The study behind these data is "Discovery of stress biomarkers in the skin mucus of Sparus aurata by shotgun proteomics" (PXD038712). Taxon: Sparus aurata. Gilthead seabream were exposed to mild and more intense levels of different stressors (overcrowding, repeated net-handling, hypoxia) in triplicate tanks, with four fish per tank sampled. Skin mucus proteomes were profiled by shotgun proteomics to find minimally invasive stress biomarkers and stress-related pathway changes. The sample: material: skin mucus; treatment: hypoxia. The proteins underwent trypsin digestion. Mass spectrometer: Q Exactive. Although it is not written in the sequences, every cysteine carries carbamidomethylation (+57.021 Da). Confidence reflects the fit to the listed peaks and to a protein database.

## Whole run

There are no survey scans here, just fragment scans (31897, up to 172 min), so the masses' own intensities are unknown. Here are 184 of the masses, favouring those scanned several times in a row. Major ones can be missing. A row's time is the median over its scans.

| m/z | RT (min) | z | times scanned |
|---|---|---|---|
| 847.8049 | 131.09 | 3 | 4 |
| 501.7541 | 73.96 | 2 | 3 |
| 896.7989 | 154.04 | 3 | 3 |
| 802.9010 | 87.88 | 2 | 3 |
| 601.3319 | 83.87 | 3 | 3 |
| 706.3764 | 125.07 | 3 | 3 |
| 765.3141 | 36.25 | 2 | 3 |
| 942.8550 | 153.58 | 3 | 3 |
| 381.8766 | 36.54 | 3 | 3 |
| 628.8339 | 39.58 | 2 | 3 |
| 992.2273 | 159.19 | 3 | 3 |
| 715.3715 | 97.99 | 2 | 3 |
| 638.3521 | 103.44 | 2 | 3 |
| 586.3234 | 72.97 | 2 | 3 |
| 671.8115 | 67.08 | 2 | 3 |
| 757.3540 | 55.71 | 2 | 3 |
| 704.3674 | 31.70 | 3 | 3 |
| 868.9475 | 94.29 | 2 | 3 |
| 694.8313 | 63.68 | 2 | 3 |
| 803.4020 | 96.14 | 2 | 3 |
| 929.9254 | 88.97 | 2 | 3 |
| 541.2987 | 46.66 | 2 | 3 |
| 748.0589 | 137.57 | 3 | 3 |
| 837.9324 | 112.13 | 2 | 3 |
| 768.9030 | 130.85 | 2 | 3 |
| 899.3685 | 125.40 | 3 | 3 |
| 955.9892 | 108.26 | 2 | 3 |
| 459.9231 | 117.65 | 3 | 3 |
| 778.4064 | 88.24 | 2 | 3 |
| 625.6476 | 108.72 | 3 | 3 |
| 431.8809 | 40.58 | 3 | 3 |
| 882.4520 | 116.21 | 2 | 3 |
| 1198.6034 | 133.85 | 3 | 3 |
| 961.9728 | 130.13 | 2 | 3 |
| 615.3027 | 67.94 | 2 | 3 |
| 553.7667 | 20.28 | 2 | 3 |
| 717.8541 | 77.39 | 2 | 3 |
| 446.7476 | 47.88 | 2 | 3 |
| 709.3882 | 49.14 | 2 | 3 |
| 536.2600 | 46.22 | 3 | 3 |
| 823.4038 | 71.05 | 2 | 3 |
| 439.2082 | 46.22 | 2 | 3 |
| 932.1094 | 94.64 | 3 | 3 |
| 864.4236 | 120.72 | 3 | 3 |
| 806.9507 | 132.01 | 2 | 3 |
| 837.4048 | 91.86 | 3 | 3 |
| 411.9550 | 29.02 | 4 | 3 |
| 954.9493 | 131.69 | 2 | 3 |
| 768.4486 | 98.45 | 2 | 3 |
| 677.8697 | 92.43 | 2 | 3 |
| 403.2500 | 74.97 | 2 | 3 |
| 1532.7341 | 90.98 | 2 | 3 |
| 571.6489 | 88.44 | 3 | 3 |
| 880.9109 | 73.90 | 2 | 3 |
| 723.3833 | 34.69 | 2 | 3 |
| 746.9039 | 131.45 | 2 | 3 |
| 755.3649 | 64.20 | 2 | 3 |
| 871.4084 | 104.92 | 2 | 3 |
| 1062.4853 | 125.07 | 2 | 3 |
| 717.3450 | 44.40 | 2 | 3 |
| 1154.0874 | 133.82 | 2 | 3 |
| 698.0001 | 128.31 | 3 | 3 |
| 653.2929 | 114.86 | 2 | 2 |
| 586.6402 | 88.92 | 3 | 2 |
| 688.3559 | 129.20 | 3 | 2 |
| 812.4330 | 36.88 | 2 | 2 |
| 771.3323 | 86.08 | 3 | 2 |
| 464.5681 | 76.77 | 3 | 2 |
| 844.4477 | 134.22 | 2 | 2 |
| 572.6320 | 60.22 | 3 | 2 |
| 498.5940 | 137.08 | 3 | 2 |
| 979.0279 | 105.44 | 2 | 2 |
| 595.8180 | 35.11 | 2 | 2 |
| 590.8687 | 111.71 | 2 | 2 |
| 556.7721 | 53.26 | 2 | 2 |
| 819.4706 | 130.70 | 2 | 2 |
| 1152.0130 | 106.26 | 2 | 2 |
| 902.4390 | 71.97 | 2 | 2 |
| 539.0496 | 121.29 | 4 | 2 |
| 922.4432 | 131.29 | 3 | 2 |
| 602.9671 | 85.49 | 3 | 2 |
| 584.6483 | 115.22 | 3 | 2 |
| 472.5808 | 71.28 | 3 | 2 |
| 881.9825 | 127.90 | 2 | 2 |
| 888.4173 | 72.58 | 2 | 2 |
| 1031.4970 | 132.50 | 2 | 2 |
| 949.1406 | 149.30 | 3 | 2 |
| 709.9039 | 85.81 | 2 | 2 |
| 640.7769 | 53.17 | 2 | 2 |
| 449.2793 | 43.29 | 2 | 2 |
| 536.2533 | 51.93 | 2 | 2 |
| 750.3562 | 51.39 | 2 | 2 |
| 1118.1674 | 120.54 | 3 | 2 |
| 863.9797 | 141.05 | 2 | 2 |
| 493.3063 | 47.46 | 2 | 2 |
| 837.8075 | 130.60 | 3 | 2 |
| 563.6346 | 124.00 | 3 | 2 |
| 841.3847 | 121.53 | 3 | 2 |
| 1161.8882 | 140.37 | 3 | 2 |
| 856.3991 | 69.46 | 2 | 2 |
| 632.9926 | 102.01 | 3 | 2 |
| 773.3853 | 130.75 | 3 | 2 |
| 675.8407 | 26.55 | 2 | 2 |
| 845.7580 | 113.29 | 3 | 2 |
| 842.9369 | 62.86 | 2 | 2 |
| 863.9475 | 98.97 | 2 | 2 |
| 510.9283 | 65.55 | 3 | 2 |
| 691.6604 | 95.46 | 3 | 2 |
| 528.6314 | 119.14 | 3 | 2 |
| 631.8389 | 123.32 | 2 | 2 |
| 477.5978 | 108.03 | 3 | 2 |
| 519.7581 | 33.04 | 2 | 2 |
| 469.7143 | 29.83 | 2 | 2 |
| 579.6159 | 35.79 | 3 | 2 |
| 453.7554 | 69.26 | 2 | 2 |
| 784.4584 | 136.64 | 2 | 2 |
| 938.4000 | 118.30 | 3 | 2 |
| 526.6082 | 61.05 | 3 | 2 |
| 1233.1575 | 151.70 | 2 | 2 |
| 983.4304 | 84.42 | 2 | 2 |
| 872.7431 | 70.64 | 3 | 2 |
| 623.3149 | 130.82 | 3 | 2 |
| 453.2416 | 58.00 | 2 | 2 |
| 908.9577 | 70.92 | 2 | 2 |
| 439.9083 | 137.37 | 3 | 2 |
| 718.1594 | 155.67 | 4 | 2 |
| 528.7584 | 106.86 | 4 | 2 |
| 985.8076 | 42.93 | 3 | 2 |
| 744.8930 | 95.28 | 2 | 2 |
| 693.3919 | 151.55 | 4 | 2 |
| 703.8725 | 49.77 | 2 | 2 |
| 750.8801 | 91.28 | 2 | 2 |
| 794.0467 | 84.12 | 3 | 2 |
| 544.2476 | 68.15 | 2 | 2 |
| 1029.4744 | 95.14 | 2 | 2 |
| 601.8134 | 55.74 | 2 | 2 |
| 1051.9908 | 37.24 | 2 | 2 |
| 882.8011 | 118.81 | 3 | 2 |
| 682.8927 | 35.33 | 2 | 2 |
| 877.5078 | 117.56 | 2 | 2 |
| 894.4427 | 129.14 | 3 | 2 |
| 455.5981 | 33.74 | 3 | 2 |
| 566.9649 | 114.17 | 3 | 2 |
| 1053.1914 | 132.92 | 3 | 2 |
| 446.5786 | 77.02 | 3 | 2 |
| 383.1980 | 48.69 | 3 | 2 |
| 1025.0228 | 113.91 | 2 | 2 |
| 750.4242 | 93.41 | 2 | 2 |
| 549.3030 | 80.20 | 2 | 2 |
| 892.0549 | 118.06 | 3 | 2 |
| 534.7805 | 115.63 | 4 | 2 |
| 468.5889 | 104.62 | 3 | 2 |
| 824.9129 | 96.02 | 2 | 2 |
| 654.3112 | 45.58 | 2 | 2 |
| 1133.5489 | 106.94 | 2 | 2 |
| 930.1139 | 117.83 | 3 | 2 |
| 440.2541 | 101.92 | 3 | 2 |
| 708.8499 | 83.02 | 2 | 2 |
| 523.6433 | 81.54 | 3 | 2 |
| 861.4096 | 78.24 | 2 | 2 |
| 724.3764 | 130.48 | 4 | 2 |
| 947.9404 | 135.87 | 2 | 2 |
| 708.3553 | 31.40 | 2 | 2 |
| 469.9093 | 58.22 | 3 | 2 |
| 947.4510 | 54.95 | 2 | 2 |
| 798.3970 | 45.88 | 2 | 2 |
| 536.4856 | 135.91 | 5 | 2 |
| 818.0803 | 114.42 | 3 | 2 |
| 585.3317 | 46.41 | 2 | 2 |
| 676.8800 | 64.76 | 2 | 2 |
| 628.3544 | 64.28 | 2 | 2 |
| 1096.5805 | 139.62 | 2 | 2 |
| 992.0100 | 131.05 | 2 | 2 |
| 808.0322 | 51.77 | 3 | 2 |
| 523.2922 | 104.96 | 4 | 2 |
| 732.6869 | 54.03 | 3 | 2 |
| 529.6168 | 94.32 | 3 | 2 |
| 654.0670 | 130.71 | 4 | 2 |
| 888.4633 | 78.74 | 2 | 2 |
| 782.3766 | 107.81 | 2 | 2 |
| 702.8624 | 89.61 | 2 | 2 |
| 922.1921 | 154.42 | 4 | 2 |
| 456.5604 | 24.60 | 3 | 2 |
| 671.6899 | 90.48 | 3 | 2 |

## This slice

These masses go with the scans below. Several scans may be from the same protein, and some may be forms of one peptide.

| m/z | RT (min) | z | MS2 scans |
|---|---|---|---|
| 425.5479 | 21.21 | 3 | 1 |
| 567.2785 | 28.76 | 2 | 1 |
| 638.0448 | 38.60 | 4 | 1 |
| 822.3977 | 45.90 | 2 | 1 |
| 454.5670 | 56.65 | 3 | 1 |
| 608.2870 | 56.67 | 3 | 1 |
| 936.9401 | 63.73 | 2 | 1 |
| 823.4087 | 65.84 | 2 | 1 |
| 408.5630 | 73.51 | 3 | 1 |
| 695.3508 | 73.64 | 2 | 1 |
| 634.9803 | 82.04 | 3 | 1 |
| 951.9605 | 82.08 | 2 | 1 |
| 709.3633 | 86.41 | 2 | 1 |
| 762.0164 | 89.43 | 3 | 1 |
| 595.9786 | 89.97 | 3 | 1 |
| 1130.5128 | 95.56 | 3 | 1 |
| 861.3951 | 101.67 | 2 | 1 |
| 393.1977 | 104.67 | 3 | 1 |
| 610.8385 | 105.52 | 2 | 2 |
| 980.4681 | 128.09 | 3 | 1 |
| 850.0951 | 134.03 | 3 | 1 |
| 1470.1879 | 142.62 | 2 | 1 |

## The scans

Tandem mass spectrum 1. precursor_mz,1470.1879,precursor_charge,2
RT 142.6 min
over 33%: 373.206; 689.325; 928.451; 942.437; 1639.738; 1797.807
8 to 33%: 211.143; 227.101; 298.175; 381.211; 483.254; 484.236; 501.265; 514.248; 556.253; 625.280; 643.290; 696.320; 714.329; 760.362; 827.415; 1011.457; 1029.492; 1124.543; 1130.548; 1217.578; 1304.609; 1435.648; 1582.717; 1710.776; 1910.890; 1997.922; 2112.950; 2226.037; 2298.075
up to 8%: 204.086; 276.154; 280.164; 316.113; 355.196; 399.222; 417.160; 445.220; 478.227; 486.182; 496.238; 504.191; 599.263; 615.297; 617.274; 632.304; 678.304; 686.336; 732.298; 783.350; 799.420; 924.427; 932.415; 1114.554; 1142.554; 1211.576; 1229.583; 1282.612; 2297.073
Matched peaks: y(2) +EK = 276.154; y(3) +P = 373.206; y(4) +Q = 501.265; y(5) +M = 632.304; y(6) +G = 689.325; y(7) +A = 760.362; y(9) +PA = 928.451; y(11) +TT = 1130.548; y(12) +S = 1217.578; y(13) +S = 1304.609; y(14) +M = 1435.648; y(15) +F = 1582.717; y(16) +G = 1639.738; y(17) +A = 1710.776; y(18) +S = 1797.807; y(20) +SL = 1997.922; y(21) +D = 2112.950; y(22) +L = 2226.037; y(23) +A = 2297.073; b(2) +PL = 211.143; b(3) +S = 298.175; b(4) +T = 399.222; b(5) +D = 514.248; b(6) +E = 643.290; b(7) +A = 714.329; b(8) +L = 827.415; b(9) +D = 942.437; b(11) +SL = 1142.554; b(12) +S = 1229.583; y(3)-H2O = 355.196; y(4)-H2O = 483.254; y(4)-NH3 = 484.236; y(15)-NH3²⁺ = 783.350; b(3)-H2O = 280.164; b(4)-H2O = 381.211; b(5)-H2O = 496.238; b(6)-H2O = 625.280; b(7)-H2O = 696.320; b(9)-H2O = 924.427; b(10)-H2O = 1011.457; b(11)-H2O = 1124.543; b(12)-H2O = 1211.576; b(13)-H2O = 1282.612; a(6) = 615.297; a(7) = 686.336; a(8) = 799.420; a(11) = 1114.554; int PE = 227.101; int DEA = 316.113; int TDEA = 417.160; int PAAGMQ = 556.253; y(23) isotope = 2298.075
Suggested sequence: PLSTDEALDSLSAGFMSSTTPAAGMQPEK
Probability: 90%

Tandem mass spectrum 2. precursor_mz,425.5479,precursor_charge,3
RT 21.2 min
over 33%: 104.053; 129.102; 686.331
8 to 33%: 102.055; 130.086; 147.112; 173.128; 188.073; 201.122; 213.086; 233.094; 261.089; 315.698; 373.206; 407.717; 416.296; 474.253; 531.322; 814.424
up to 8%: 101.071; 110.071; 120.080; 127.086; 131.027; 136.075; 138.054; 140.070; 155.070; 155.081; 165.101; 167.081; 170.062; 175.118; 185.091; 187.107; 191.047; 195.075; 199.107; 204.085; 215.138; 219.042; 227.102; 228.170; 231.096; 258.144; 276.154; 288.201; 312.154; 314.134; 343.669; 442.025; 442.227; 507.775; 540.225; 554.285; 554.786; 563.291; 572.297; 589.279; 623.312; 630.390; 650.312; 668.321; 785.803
Matched peaks: y(1) +K = 147.112; y(2) +E = 276.154; y(3) +P = 373.206; y(3)²⁺ = 187.107; y(4) +T = 474.253; y(5) +D = 589.279; y(6) +P = 686.331; y(6)²⁺ = 343.669; y(7) +K = 814.424; y(7)²⁺ = 407.717; y(9)²⁺ +TV = 507.775; y(10)²⁺ +E = 572.297; b(2) +ME = 261.089; y(1)-H2O = 129.102; y(1)-NH3 = 130.086; y(2)-H2O = 258.144; y(6)-H2O = 668.321; y(10)-H2O²⁺ = 563.291; a(2) = 233.094; int TV-CO = 173.128; int PD-CO = 185.091; int TP = 199.107; int TV = 201.122; int PD = 213.086; int PE = 227.102; int VK = 228.170; int ET = 231.096; int PDT = 314.134; int KPDT = 442.227; int PDTPE = 540.225; Imm-E = 102.055; Imm-M = 104.053
Suggested sequence: METVKPDTPEK
Probability: 99%

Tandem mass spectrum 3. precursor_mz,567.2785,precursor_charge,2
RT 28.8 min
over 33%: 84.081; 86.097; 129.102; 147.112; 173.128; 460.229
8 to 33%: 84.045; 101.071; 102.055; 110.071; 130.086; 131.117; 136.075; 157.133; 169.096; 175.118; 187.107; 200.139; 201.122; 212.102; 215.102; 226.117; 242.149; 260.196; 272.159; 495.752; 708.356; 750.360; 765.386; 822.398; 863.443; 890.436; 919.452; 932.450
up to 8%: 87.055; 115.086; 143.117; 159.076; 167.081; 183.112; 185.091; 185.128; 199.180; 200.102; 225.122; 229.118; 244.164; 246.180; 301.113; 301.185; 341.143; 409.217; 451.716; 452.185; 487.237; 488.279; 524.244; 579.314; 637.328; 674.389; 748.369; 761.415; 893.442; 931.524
Matched peaks: y(1) +K = 147.112; y(2) +V = 246.180; y(5) +TTM = 579.314; y(6) +E = 708.356; y(7) +N = 822.398; y(8) +P = 919.452; y(8)²⁺ = 460.229; b(2) +VD = 215.102; y(1)-H2O = 129.102; y(1)-NH3 = 130.086; y(8)-NH3²⁺ = 451.716; a(2) = 187.107; int PNE = 341.143; Imm-E-H2O = 84.045; Imm-K-NH3 = 84.081; Imm-N = 87.055; Imm-E = 102.055
Suggested sequence: VDPNETTMVK
Probability: 99%
Looks chimeric with: GSPQQIDYAR, 2+, precursor 567.78. Ions: y(1) = 175.118; y(3) = 409.217; y(4) = 524.244; y(5) = 637.328; y(6) = 765.386; y(7) = 893.442

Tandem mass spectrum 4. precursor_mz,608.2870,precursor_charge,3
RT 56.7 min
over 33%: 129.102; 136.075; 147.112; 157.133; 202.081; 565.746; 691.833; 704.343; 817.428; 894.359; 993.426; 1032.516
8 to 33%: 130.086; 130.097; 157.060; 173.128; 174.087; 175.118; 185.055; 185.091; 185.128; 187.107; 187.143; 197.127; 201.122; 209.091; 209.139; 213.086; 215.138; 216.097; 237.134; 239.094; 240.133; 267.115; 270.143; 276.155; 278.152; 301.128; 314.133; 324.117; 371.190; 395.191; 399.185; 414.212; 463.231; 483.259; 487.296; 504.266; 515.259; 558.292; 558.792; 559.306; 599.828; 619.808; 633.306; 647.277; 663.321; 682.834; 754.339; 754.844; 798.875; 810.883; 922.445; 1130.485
Matched peaks: y(1) +R = 175.118; y(8)²⁺ = 483.259; y(11)²⁺ +GTD = 619.808; y(12)²⁺ +S = 663.321; y(13)²⁺ +G = 691.833; y(15)²⁺ +DV = 798.875; y(13)-H2O²⁺ = 682.834; b(2)-H2O = 209.091; b(3)-H2O = 324.117; a(3) = 314.133
Suggested sequence: EPDVGSGTDLASSRFER
Probability: 90%
Looks chimeric with: SNLTLYHVSDNDGQMK, 3+, precursor 607.95. Ions: y(1) = 147.112; b(2) = 202.081; y(2) = 278.152; y(4) = 463.231; y(8) = 894.359; y(9) = 993.426; y(10) = 1130.485

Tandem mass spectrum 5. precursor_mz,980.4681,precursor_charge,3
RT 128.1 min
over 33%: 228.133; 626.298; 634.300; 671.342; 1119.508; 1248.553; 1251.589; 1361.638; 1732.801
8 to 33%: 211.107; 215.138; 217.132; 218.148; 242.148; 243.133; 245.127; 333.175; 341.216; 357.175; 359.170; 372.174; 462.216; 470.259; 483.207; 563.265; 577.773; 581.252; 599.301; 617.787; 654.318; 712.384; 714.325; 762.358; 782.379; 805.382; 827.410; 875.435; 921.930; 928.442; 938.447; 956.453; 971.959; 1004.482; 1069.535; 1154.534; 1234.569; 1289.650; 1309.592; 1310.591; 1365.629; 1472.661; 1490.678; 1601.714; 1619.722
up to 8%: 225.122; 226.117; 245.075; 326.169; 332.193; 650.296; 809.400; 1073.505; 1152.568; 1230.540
Matched peaks: y(3) +GQK = 332.193; y(6) +PQN = 671.342; y(8) +EQ = 928.442; y(10) +PE = 1154.534; y(10)²⁺ = 577.773; y(11) +P = 1251.589; y(11)²⁺ = 626.298; y(12) +N = 1365.629; y(14)²⁺ +PF = 805.382; b(6) = 599.301; b(7) +D = 714.325; b(8) +I = 827.410; b(9) +E = 956.453; b(10) +L = 1069.535; y(6)-NH3 = 654.318; y(7)-NH3 = 782.379; y(11)-NH3 = 1234.569; y(11)-NH3²⁺ = 617.787; b(8)-H2O = 809.400; b(9)-H2O = 938.447; b(11)-H2O = 1152.568; int PFN = 359.170; int PPEEQ = 581.252
Suggested sequence: IALDEGDIELTCPFNPPEEQPQNGQK
Probability: 90%

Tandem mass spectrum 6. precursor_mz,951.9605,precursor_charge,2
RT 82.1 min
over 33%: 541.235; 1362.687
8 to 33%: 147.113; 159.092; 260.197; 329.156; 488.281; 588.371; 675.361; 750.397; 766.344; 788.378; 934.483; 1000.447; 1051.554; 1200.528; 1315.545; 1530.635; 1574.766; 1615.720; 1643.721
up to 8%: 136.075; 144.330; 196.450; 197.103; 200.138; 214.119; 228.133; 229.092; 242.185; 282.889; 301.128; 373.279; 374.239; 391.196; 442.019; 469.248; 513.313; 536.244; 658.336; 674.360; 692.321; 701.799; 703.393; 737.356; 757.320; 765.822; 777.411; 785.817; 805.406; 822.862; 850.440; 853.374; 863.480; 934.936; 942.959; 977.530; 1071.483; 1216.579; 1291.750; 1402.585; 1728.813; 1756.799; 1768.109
Matched peaks: y(1) +K = 147.113; y(2) +L = 260.197; y(3) +L = 373.279; y(5) +SQ = 588.371; y(6) +D = 703.393; y(12) = 1362.687; y(14) +PD = 1574.766; b(3) +GRD = 329.156; b(5) +PD = 541.235; b(7) +PQ = 766.344; b(8) +S = 853.374; b(9) +F = 1000.447; b(10) +A = 1071.483; b(10)²⁺ = 536.244; b(11) +E = 1200.528; b(12) +D = 1315.545; b(13) +S = 1402.585; b(13)²⁺ = 701.799; b(14) +Q = 1530.635; b(14)²⁺ = 765.822; b(15) +L = 1643.721; b(16) +L = 1756.799; y(2)-H2O = 242.185; b(2)-NH3 = 197.103; b(14)-NH3²⁺ = 757.320; a(15) = 1615.720; a(16) = 1728.813; parent-H2O²⁺ = 942.959
Suggested sequence: GRDPDPQSFAEDSQLLK
Probability: 99%

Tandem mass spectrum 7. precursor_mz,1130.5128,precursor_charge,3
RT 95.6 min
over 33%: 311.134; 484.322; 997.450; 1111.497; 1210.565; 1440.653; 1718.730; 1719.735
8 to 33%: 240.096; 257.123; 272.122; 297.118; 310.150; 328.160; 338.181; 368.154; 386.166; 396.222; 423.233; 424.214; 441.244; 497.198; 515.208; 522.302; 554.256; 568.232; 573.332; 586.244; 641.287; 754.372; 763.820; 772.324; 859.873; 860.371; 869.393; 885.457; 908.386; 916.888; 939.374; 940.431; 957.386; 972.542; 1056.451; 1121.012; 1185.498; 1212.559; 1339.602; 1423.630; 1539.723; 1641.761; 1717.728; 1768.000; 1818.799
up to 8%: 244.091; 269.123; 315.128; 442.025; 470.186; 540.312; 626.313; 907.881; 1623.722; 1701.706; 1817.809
Matched peaks: y(2) +YR = 338.181; y(4) +SE = 554.256; y(5) +S = 641.287; y(6) +L = 754.372; y(7) +D = 869.393; y(8) +A = 940.431; y(9) +G = 997.450; y(10) +N = 1111.497; y(11) +V = 1210.565; y(12) +E = 1339.602; y(13) +T = 1440.653; y(14) +V = 1539.723; b(3) +EGG = 244.091; b(4) +A = 315.128; b(5) +A = 386.166; b(6) +E = 515.208; b(7) +A = 586.244; b(11) = 957.386; b(12) +V = 1056.451; b(13) +E = 1185.498; y(13)-NH3 = 1423.630; b(4)-H2O = 297.118; b(5)-H2O = 368.154; b(6)-H2O = 497.198; b(7)-H2O = 568.232; b(11)-H2O = 939.374; int AAE = 272.122
Suggested sequence: EGGAAEAGQDAVESSTTSTTVTEVNGADLSSEYR
Probability: 99%
Looks chimeric with: QQAIVPGQCYELEDGTSSFK, 2+, precursor 1129.02. Ions: b(2) = 257.123; b(3) = 328.160; b(4) = 441.244; b(5) = 540.312; y(6) = 626.313; y(15) = 1717.728

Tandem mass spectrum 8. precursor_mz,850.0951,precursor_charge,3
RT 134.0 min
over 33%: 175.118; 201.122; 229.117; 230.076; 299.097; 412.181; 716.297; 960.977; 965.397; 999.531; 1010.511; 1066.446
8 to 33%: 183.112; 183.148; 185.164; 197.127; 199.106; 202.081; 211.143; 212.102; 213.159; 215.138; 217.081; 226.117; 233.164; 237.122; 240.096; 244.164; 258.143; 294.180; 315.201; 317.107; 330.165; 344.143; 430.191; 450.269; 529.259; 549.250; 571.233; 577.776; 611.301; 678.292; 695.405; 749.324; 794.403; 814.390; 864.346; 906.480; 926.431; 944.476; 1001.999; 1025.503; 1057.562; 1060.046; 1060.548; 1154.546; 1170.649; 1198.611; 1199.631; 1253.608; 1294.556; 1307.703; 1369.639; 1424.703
Matched peaks: y(2) +FK = 294.180; y(3)²⁺ +V = 197.127; y(4) +G = 450.269; y(8) = 944.476; y(9) +L = 1057.562; y(10) +I = 1170.649; y(11) +H = 1307.703; y(18)²⁺ = 960.977; y(19)²⁺ +V = 1010.511; y(20)²⁺ +V = 1060.046; b(2) +DN = 230.076; b(3) +S = 317.107; b(4) +L = 430.191; b(5) +V = 529.259; y(19)-NH3²⁺ = 1001.999; b(3)-H2O = 299.097; b(4)-H2O = 412.181; b(6)-NH3 = 611.301; a(2) = 202.081; y(20)²⁺ isotope = 1060.548
Suggested sequence: DNSLVVGGGDNNVHILDLEHGVFK
Probability: 99%

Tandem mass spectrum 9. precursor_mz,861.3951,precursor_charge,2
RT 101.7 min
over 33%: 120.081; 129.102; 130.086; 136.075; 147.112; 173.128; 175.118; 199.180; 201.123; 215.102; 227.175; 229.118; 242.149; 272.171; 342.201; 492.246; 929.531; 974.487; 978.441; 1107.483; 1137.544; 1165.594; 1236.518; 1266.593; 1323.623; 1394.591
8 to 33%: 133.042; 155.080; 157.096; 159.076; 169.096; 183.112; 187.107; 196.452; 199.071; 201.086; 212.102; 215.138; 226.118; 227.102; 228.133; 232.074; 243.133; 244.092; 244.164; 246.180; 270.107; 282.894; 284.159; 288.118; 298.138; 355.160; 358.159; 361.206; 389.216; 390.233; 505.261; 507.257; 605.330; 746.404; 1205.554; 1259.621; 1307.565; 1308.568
Matched peaks: y(1) +K = 147.112; y(2) +V = 246.180; y(3) +D = 361.206; y(4) +M = 492.246; y(5) +L = 605.330; y(8) +EDE = 978.441; y(9) +E = 1107.483; y(10) +E = 1236.518; y(11) +A = 1307.565; y(12) +S = 1394.591; b(2) +VD = 215.102; y(1)-H2O = 129.102; y(1)-NH3 = 130.086; a(2) = 187.107; int SAE-H2O = 270.107; int SAE = 288.118; int DEL = 358.159; y(11) isotope = 1308.568
Suggested sequence: VDISAEEEDELMDVK
Probability: 99%

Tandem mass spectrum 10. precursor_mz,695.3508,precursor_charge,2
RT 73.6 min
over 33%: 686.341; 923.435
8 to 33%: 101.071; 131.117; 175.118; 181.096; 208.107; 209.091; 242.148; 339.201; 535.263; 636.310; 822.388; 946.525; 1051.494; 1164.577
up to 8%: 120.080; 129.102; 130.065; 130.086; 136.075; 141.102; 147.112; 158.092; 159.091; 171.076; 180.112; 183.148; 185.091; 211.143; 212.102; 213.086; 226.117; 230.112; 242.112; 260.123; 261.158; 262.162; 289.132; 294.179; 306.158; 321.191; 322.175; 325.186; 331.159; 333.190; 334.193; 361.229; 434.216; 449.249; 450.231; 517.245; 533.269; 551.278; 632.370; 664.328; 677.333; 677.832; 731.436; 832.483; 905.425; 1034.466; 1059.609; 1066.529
Matched peaks: y(1) +R = 175.118; y(2) +M = 306.158; y(3) +Q = 434.216; y(4) +T = 535.263; y(5) +T = 636.310; y(6) +W = 822.388; y(7) +T = 923.435; y(8) +Q = 1051.494; y(9) +L = 1164.577; b(2) +QP = 226.117; b(3) +L = 339.201; y(1)-NH3 = 158.092; y(2)-NH3 = 289.132; y(7)-H2O = 905.425; y(8)-NH3 = 1034.466; b(2)-H2O = 208.107; b(2)-NH3 = 209.091; b(3)-H2O = 321.191; b(3)-NH3 = 322.175; b(4)-H2O = 449.249; b(4)-NH3 = 450.231; b(5)-NH3 = 551.278; b(9)-H2O = 1066.529; a(1) = 101.071; parent-H2O²⁺ = 686.341; int PL-CO = 183.148; int PL = 211.143; int QT-H2O = 212.102; int QT = 230.112; int LQ = 242.148; int TTQ = 331.159; Imm-W = 159.091
Suggested sequence: QPLQTWTTQMR
Probability: 99%

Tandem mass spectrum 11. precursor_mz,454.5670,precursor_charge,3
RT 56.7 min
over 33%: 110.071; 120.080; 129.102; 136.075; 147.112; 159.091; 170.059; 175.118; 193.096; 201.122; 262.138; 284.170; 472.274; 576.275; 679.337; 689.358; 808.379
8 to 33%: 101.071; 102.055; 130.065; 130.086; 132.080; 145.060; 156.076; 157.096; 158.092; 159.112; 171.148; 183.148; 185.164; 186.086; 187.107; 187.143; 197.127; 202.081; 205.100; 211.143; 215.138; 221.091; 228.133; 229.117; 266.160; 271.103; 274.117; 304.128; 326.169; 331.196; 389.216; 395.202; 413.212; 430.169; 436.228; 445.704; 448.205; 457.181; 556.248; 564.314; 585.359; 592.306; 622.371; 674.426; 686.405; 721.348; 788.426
Matched peaks: y(1) +K = 147.112; y(2) +H = 284.170; y(3) +E = 413.212; y(4) +Y = 576.275; y(5) +I = 689.358; y(6) +V = 788.426; b(2) +VS = 187.107; y(1)-H2O = 129.102; y(1)-NH3 = 130.086; y(2)-H2O = 266.160; y(3)-H2O = 395.202; b(6)-H2O = 556.248; a(2) = 159.112; int SGG = 202.081; int YEH = 430.169; Imm-E = 102.055; Imm-H = 110.071; Imm-Y = 136.075; Imm-W = 159.091
Suggested sequence: VSGGSWVIYEHK
Probability: 99%

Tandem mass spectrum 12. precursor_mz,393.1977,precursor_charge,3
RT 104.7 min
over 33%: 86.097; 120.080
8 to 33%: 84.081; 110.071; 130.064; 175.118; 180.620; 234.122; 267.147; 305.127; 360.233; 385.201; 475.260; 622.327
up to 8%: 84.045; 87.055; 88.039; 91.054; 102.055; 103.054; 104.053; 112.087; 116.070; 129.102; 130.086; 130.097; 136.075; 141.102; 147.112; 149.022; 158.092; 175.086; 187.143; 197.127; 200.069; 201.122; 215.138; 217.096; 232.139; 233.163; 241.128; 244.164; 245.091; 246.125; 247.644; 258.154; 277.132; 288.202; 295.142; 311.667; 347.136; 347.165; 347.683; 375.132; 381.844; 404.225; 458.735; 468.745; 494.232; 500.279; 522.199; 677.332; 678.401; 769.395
Matched peaks: y(1) +K = 147.112; y(3) +GR = 360.233; y(3)²⁺ = 180.620; y(4) +D = 475.260; y(5) +F = 622.327; y(5)²⁺ = 311.667; y(6) +F = 769.395; y(6)²⁺ = 385.201; y(7)²⁺ +F = 458.735; y(1)-H2O = 129.102; y(1)-NH3 = 130.086; b(2)-NH3 = 245.091; a(1) = 87.055; a(2) = 234.122; int FF-CO = 267.147; int FF = 295.142; Imm-K-NH3 = 84.081; Imm-D = 88.039; Imm-R-NH3 = 112.087; Imm-F = 120.080
Suggested sequence: NFFFFDGRK
Probability: 99%

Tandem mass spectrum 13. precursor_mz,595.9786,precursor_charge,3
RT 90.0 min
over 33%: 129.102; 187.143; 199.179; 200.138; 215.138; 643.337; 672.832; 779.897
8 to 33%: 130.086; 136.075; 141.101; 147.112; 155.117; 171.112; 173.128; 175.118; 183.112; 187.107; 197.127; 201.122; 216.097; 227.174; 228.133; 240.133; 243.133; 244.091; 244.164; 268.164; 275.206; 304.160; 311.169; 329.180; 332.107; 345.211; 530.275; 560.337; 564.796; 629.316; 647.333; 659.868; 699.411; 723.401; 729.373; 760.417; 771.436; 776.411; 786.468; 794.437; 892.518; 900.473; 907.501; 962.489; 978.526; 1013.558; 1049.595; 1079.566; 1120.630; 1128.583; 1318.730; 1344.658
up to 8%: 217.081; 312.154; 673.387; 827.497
Matched peaks: y(1) +R = 175.118; y(2) +E = 304.160; y(5) +PLE = 643.337; y(6) +K = 771.436; y(7) +E = 900.473; y(8) +L = 1013.558; y(9) +D = 1128.583; y(9)²⁺ = 564.796; y(10)²⁺ +E = 629.316; y(11) +S = 1344.658; y(11)²⁺ = 672.832; y(12)²⁺ +L = 729.373; y(13)²⁺ +T = 779.897; b(2) +NL = 228.133; b(3) +T = 329.180; b(3)-H2O = 311.169; b(3)-NH3 = 312.154; a(2) = 200.138; int LS-CO = 173.128; int LS-H2O = 183.112; int LT-CO = 187.143; int LT-H2O = 197.127; int LS = 201.122; int LT = 215.138; int SE = 217.081; int LE = 243.133; int SED = 332.107
Suggested sequence: NLTLSEDLEKPLEER
Probability: 99%

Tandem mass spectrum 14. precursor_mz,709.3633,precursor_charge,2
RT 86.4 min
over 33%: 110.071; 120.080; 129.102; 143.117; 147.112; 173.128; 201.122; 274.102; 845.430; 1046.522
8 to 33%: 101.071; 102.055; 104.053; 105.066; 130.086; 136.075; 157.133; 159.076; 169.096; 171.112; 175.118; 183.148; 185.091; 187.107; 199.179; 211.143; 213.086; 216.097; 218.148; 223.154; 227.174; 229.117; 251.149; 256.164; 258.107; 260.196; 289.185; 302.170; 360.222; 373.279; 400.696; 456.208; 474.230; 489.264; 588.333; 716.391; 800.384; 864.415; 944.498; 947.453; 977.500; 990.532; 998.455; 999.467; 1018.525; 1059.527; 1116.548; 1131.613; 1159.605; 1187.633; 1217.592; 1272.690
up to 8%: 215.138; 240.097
Matched peaks: y(1) +K = 147.112; y(2) +A = 218.148; y(3) +A = 289.185; y(4) +A = 360.222; y(5) +E = 489.264; y(6) +V = 588.333; y(7) +Q = 716.391; y(8) +E = 845.430; y(9) +V = 944.498; y(10) +D = 1059.527; y(11) +G = 1116.548; y(12) +T = 1217.592; b(2) +SL = 201.122; b(3) +T = 302.170; y(1)-H2O = 129.102; y(1)-NH3 = 130.086; b(5)-H2O = 456.208; a(2) = 173.128; int TGD = 274.102; Imm-Q = 101.071; Imm-E = 102.055
Suggested sequence: SLTGDVEQVEAAAK
Probability: 99%
Looks chimeric with: RATVENEFVLLK, 2+, precursor 709.90. Ions: y(2) = 260.196; y(3) = 373.279; b(7) = 800.384; b(8) = 947.453; b(9) = 1046.522; b(10) = 1159.605; b(11) = 1272.690

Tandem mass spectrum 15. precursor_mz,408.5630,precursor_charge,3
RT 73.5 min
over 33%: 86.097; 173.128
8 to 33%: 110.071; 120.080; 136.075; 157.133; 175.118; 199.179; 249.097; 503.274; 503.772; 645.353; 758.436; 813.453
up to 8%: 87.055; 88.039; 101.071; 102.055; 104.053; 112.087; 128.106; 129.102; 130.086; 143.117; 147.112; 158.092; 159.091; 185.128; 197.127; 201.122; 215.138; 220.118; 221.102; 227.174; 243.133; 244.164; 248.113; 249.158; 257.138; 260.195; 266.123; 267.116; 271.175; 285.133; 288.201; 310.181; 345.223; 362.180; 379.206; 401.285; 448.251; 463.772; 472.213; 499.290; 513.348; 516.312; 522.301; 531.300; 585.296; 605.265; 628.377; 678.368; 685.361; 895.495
Matched peaks: y(1) +R = 175.118; y(2) +I = 288.201; y(3) +I = 401.285; y(4) +D = 516.312; y(5) +E = 645.353; y(6) +L = 758.436; y(7) +H = 895.495; y(7)²⁺ = 448.251; b(2) +SI = 201.122; y(1)-NH3 = 158.092; y(2)-NH3 = 271.175; y(4)-NH3 = 499.290; y(8)-H2O²⁺ = 503.274; y(8)-NH3²⁺ = 503.772; a(2) = 173.128; int II-CO = 199.179; int LE-CO = 215.138; int II = 227.174; int LE = 243.133; int QH = 266.123; int IQH = 379.206; Imm-L/I = 86.097; Imm-D = 88.039; Imm-Q = 101.071; Imm-E = 102.055; Imm-H = 110.071; Imm-R-NH3 = 112.087
Suggested sequence: SIQHLEDIIR
Probability: 99%

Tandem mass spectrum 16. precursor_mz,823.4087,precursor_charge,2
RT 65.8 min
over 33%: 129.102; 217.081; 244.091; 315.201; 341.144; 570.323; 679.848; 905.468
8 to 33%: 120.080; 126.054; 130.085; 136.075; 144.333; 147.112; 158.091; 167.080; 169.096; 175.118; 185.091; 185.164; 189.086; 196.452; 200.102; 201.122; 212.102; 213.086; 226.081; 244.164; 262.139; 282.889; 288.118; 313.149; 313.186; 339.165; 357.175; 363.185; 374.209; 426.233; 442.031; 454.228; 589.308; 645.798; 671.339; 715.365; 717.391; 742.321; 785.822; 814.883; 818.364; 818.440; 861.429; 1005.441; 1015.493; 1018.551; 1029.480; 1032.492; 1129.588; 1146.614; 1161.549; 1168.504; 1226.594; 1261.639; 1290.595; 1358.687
Matched peaks: y(1) +K = 147.112; y(3) +PA = 315.201; y(6) +GPT = 570.323; y(7) +F = 717.391; y(8) +T = 818.440; y(9) +S = 905.468; y(10) +I = 1018.551; y(11) +Q = 1146.614; y(12) +D = 1261.639; y(13) +P = 1358.687; y(13)²⁺ = 679.848; y(14)²⁺ +A = 715.365; b(2) +SE = 217.081; b(3) +A = 288.118; y(1)-H2O = 129.102; y(1)-NH3 = 130.085; y(2)-NH3 = 201.122; y(11)-NH3 = 1129.588; y(13)-NH3²⁺ = 671.339; a(2) = 189.086; parent-NH3²⁺ = 814.883; int AP = 169.096; int PD-CO = 185.091; int PD = 213.086; int DQ = 244.091; int PDQ = 341.144; int DQI = 357.175; int PDQI = 454.228; Imm-F = 120.080
Suggested sequence: SEAPDQISTFGPTPAK
Probability: 99%

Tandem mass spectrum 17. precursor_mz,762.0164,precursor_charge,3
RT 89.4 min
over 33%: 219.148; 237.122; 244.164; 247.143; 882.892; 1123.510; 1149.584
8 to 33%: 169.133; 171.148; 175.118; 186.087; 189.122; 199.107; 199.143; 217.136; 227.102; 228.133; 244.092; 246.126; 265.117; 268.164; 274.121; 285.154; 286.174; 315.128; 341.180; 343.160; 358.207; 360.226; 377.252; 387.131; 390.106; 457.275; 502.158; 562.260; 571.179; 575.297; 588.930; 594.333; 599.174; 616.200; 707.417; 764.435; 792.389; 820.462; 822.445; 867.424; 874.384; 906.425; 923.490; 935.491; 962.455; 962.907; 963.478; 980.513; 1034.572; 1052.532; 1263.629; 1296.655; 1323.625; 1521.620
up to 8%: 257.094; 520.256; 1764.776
Matched peaks: y(2) +PK = 244.164; y(3) +N = 358.207; y(4) +V = 457.275; y(5) +H = 594.333; y(6) +L = 707.417; y(7) +D = 822.445; y(8) +T = 923.490; y(9) +E = 1052.532; y(10) +P = 1149.584; y(10)²⁺ = 575.297; y(11) +N = 1263.629; y(15) = 1764.776; y(15)²⁺ = 882.892; y(16)²⁺ +C = 962.907; b(2) +FV = 247.143; b(3) +L = 360.226; b(4) +C = 520.256; y(3)-NH3 = 341.180; y(15)-NH3²⁺ = 874.384; a(2) = 219.148; int PE-CO = 199.107; int PE = 227.102; int LC-CO = 246.126; int LC = 274.121; int CPE = 387.131; int CDN = 390.106; int PECD = 502.158; int PECDN = 616.200
Suggested sequence: FVLCPECDNPETDLHVNPK
Probability: 99%

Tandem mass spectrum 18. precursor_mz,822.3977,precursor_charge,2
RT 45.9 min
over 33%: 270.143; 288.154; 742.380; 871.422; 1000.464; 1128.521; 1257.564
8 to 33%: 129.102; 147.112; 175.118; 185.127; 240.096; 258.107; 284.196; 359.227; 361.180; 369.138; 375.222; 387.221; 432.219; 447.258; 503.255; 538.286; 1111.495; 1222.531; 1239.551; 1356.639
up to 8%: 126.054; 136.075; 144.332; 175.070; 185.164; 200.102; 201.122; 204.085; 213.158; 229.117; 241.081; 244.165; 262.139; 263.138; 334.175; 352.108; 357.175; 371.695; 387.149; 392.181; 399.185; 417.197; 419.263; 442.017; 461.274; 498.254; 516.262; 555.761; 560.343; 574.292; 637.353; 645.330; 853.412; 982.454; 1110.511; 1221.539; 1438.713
Matched peaks: y(1) +R = 175.118; y(3) +GE = 361.180; y(4) +A = 432.219; y(5) +A = 503.255; y(6) +A = 574.292; y(7) +A = 645.330; y(8) +P = 742.380; y(8)²⁺ = 371.695; y(9) +E = 871.422; y(10) +E = 1000.464; y(11) +Q = 1128.521; y(12) +E = 1257.564; y(13) +V = 1356.639; b(2) +SS = 175.070; b(3) +L = 288.154; b(4) +V = 387.221; b(5) +E = 516.262; y(9)-H2O = 853.412; y(10)-H2O = 982.454; y(11)-H2O = 1110.511; y(11)-NH3 = 1111.495; y(11)-H2O²⁺ = 555.761; y(12)-H2O = 1239.551; b(3)-H2O = 270.143; b(5)-H2O = 498.254; a(4) = 359.227; int LV-CO = 185.164; int AAG = 200.102; int SL = 201.122; int LV = 213.158; int VE = 229.117; int EQ-H2O = 240.096; int EQ = 258.107; int VEQ = 357.175; int EQE-H2O = 369.138; int EQE = 387.149
Suggested sequence: SSLVEQEEPAAAAGER
Probability: 99%

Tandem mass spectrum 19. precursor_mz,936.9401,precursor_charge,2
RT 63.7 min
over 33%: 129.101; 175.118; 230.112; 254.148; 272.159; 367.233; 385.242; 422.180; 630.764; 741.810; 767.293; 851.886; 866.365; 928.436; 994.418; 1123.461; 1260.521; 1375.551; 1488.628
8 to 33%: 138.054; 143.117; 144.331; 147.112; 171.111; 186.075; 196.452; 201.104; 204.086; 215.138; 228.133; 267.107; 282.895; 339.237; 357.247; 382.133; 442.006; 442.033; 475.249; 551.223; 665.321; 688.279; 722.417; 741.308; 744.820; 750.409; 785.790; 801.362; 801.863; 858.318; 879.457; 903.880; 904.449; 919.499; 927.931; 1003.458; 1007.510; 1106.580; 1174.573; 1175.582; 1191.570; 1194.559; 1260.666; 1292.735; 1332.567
Matched peaks: y(1) +R = 175.118; y(3) +SC = 422.180; y(4) +E = 551.223; y(6) +SE = 767.293; y(7) +V = 866.365; y(8) +Q = 994.418; y(9) +E = 1123.461; y(10) +H = 1260.521; y(10)²⁺ = 630.764; y(11) +D = 1375.551; y(11)²⁺ = 688.279; y(12) +L = 1488.628; y(12)²⁺ = 744.820; y(13)²⁺ +L = 801.362; y(14)²⁺ +T = 851.886; b(2) +GL = 171.111; b(3) +T = 272.159; b(4) +L = 385.242; b(7) +LDH = 750.409; b(8) +E = 879.457; b(9) +Q = 1007.510; b(10) +V = 1106.580; b(3)-H2O = 254.148; b(4)-H2O = 367.233; a(2) = 143.117; a(4) = 357.247; a(7) = 722.417; parent-H2O²⁺ = 927.931; int LT = 215.138; int QV = 228.133; int HE = 267.107; int DHE = 382.133; y(13)²⁺ isotope = 801.863; parent-H2O²⁺ isotope = 928.436
Suggested sequence: GLTLLDHEQVSEESCR
Probability: 99%

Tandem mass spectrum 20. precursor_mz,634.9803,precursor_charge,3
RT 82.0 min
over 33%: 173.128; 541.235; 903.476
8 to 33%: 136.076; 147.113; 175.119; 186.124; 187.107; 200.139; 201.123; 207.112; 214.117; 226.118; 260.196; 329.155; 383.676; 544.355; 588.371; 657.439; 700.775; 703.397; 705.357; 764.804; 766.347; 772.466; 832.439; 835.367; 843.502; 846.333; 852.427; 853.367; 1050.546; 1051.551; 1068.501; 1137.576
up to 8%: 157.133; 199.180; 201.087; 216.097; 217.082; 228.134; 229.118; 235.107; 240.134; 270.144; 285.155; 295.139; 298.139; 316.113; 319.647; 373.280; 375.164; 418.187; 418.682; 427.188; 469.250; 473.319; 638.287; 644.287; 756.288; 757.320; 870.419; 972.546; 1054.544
The same neutral mass as scan 6, in a different charge state and at about the same time. Recurring here: that scan's b(3), b(5), b(7), y(1), y(2), y(3), y(5) and y(6).
Matched peaks: y(1) +K = 147.113; y(2) +L = 260.196; y(3) +L = 373.280; y(5) +SQ = 588.371; y(6) +D = 703.397; y(7) +E = 832.439; y(8) +A = 903.476; y(9) +F = 1050.546; y(10) +S = 1137.576; b(3) +GRD = 329.155; b(5) +PD = 541.235; b(6) +P = 638.287; b(6)²⁺ = 319.647; b(7) +Q = 766.347; b(7)²⁺ = 383.676; b(8)²⁺ +S = 427.188; b(7)-NH3²⁺ = 375.164; b(8)-H2O = 835.367; b(8)-H2O²⁺ = 418.187; b(8)-NH3²⁺ = 418.682; int AE = 201.087; int SF-CO = 207.112; int QS = 216.097; int PQ = 226.118; int SF = 235.107; int AED = 316.113
Suggested sequence: GRDPDPQSFAEDSQLLK
Probability: 99%

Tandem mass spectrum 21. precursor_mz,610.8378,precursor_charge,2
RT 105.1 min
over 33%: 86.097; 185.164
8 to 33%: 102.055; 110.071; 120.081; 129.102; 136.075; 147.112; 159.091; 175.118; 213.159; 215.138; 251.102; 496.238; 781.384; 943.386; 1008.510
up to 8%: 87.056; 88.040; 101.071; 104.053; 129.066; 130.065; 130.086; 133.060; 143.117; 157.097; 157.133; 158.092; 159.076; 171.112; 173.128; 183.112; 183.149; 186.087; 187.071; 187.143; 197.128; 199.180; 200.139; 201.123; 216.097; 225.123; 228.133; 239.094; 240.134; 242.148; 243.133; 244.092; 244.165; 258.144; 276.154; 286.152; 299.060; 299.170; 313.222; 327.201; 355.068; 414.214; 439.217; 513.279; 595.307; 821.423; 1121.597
Matched peaks: y(1) +K = 147.112; y(2) +E = 276.154; y(3) +Y = 439.217; y(4) +G = 496.238; y(5) +V = 595.307; y(6) +W = 781.384; y(9) +GGI = 1008.510; y(10) +L = 1121.597; b(2) +VL = 213.159; b(4) +GG = 327.201; y(1)-H2O = 129.102; y(1)-NH3 = 130.086; y(2)-H2O = 258.144; a(2) = 185.164; int LG-CO = 143.117; int VG = 157.097; int LG = 171.112; int LGG = 228.133; int WV = 286.152; int GGIW = 414.214; Imm-L/I = 86.097; Imm-E = 102.055; Imm-Y = 136.075; Imm-W = 159.091
Suggested sequence: VLGGIWVGYEK
Probability: 99%

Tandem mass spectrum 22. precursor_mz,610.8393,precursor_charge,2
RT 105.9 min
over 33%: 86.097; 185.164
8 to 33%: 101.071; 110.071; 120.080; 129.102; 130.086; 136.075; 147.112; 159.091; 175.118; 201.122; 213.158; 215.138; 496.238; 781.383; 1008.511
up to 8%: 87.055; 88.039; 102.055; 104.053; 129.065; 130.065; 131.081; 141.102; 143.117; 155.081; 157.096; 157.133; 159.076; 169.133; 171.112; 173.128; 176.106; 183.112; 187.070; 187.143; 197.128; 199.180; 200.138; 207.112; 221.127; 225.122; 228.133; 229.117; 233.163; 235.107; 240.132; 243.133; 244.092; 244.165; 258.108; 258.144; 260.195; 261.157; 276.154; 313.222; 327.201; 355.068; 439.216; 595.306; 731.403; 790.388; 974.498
The same precursor as scan 21. Shared peaks include scan 21's b(4), y(1), y(2), y(3), y(4), y(5), y(6) and y(9).
Matched peaks: y(1) +K = 147.112; y(2) +E = 276.154; y(3) +Y = 439.216; y(4) +G = 496.238; y(5) +V = 595.306; y(6) +W = 781.383; y(9) +GGI = 1008.511; b(2) +VL = 213.158; b(4) +GG = 327.201; y(1)-H2O = 129.102; y(1)-NH3 = 130.086; y(2)-H2O = 258.144; a(2) = 185.164; int LG-CO = 143.117; int VG = 157.096; int LG = 171.112; int LGG = 228.133; Imm-L/I = 86.097; Imm-E = 102.055; Imm-Y = 136.075; Imm-W = 159.091
Suggested sequence: VLGGIWVGYEK
Probability: 99%

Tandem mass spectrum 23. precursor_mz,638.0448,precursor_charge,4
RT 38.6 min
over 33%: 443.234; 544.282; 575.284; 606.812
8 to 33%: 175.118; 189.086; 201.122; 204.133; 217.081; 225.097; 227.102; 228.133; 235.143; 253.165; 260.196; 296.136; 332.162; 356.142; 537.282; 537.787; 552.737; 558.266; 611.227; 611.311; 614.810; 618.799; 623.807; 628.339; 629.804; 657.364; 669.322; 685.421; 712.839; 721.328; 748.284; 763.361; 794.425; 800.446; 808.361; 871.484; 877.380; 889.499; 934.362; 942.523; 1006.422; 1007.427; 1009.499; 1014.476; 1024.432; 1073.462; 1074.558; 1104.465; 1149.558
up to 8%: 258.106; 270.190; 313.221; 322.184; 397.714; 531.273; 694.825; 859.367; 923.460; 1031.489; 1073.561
Matched peaks: y(1) +R = 175.118; y(4) +PGN = 443.234; y(5) +T = 544.282; y(6) +I = 657.364; y(7) +H = 794.425; y(7)²⁺ = 397.714; y(8) +E = 923.460; y(10) +PE = 1149.558; y(10)²⁺ = 575.284; y(11)²⁺ +S = 618.799; y(12)²⁺ +T = 669.322; y(13)²⁺ +S = 712.839; y(14)²⁺ +T = 763.361; b(5) = 558.266; b(6) +Y = 721.328; b(7) +S = 808.361; b(9) +SE = 1024.432; b(3)-H2O = 332.162; b(8)-H2O = 877.380; b(9)-H2O = 1006.422; a(2) = 235.143; int TS = 189.086; int SE = 217.081; int SH = 225.097; int PE = 227.102; int SHA = 296.136; int PEE = 356.142
Suggested sequence: YVSHAYSSETSTSPEEHITPGNR
Probability: 99%
Looks chimeric with: SLMAADPEIAKK, 2+, precursor 637.35. Ions: b(2) = 201.122; y(6) = 685.421; y(7) = 800.446; y(8) = 871.484; y(9) = 942.523; y(10) = 1073.561

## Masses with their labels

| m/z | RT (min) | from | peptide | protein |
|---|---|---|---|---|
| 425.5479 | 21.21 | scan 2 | METVKPDTPEK | EIF5 |
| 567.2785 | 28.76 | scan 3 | VDPNETTMVK | SAE1 |
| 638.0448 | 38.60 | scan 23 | YVSHAYSSETSTSPEEHITPGNR | Uncharacterized LOC115578787 (A0A671VS94) |
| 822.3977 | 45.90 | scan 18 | SSLVEQEEPAAAAGER | Uncharacterized LOC115578787 (A0A671VS94) |
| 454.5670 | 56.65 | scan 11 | VSGGSWVIYEHK | Uncharacterized LOC115578787 (A0A671VS94) |
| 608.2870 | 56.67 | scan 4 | EPDVGSGTDLASSRFER | Uncharacterized LOC115578787 (A0A671VS94) |
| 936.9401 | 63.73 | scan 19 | GLTLLDHEQVSEESCR | SAE1 |
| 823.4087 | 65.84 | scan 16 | SEAPDQISTFGPTPAK | TRIP12 |
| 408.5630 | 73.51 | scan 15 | SIQHLEDIIR | TRIP12 |
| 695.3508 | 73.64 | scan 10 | QPLQTWTTQMR | Uncharacterized LOC115578787 (A0A671VS94) |
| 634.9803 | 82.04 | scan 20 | GRDPDPQSFAEDSQLLK | SAE1 |
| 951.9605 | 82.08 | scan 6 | GRDPDPQSFAEDSQLLK | SAE1 |
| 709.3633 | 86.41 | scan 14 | SLTGDVEQVEAAAK | CPSF3 |
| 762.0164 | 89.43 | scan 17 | FVLCPECDNPETDLHVNPK | EIF5 |
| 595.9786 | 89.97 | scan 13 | NLTLSEDLEKPLEER | EIF5 |
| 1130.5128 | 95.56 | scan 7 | EGGAAEAGQDAVESSTTSTTVTEVNGADLSSEYR | Uncharacterized LOC115578787 (A0A671VS94) |
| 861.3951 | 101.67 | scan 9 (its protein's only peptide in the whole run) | VDISAEEEDELMDVK | FKBP8 (rests on one peptide) |
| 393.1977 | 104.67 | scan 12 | NFFFFDGRK | SAE1 |
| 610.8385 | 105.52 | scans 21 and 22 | VLGGIWVGYEK | Uncharacterized LOC115578787 (A0A671VS94) |
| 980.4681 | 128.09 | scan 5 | IALDEGDIELTCPFNPPEEQPQNGQK | Uncharacterized LOC115578787 (A0A671VS94) |
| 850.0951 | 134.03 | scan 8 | DNSLVVGGGDNNVHILDLEHGVFK | THOC6 |
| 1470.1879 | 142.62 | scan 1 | PLSTDEALDSLSAGFMSSTTPAAGMQPEK | cast |

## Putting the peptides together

- Scans 2, 13 and 17: 3 peptides of Eukaryotic translation initiation factor 5 (EIF5, A0A671WK97). These scans cover residues 96-114, 255-269 and 446-456 of its 466 residues.
- Scans 3, 6, 12, 19 and 20: 4 peptides of SUMO-activating enzyme subunit 1 (SAE1, A0A671WGM5). These scans cover residues 63-78, 201-210, 256-272 and 329-337 of its 348 residues.
- Scans 4, 5, 7, 10, 11, 18, 21, 22 and 23: 8 peptides of Uncharacterized LOC115578787 (LOC115578787, A0A671VS94). These scans cover residues 1172-1205, 1257-1279, 1304-1319, 1600-1616, 1822-1847, 2027-2037, 2216-2227 and 2431-2441 of its 2486 residues.
- Scans 15 and 16: 2 peptides of E3 ubiquitin-protein ligase (TRIP12, A0A671XKT8). These scans cover residues 117-132 and 1825-1834 of its 2069 residues.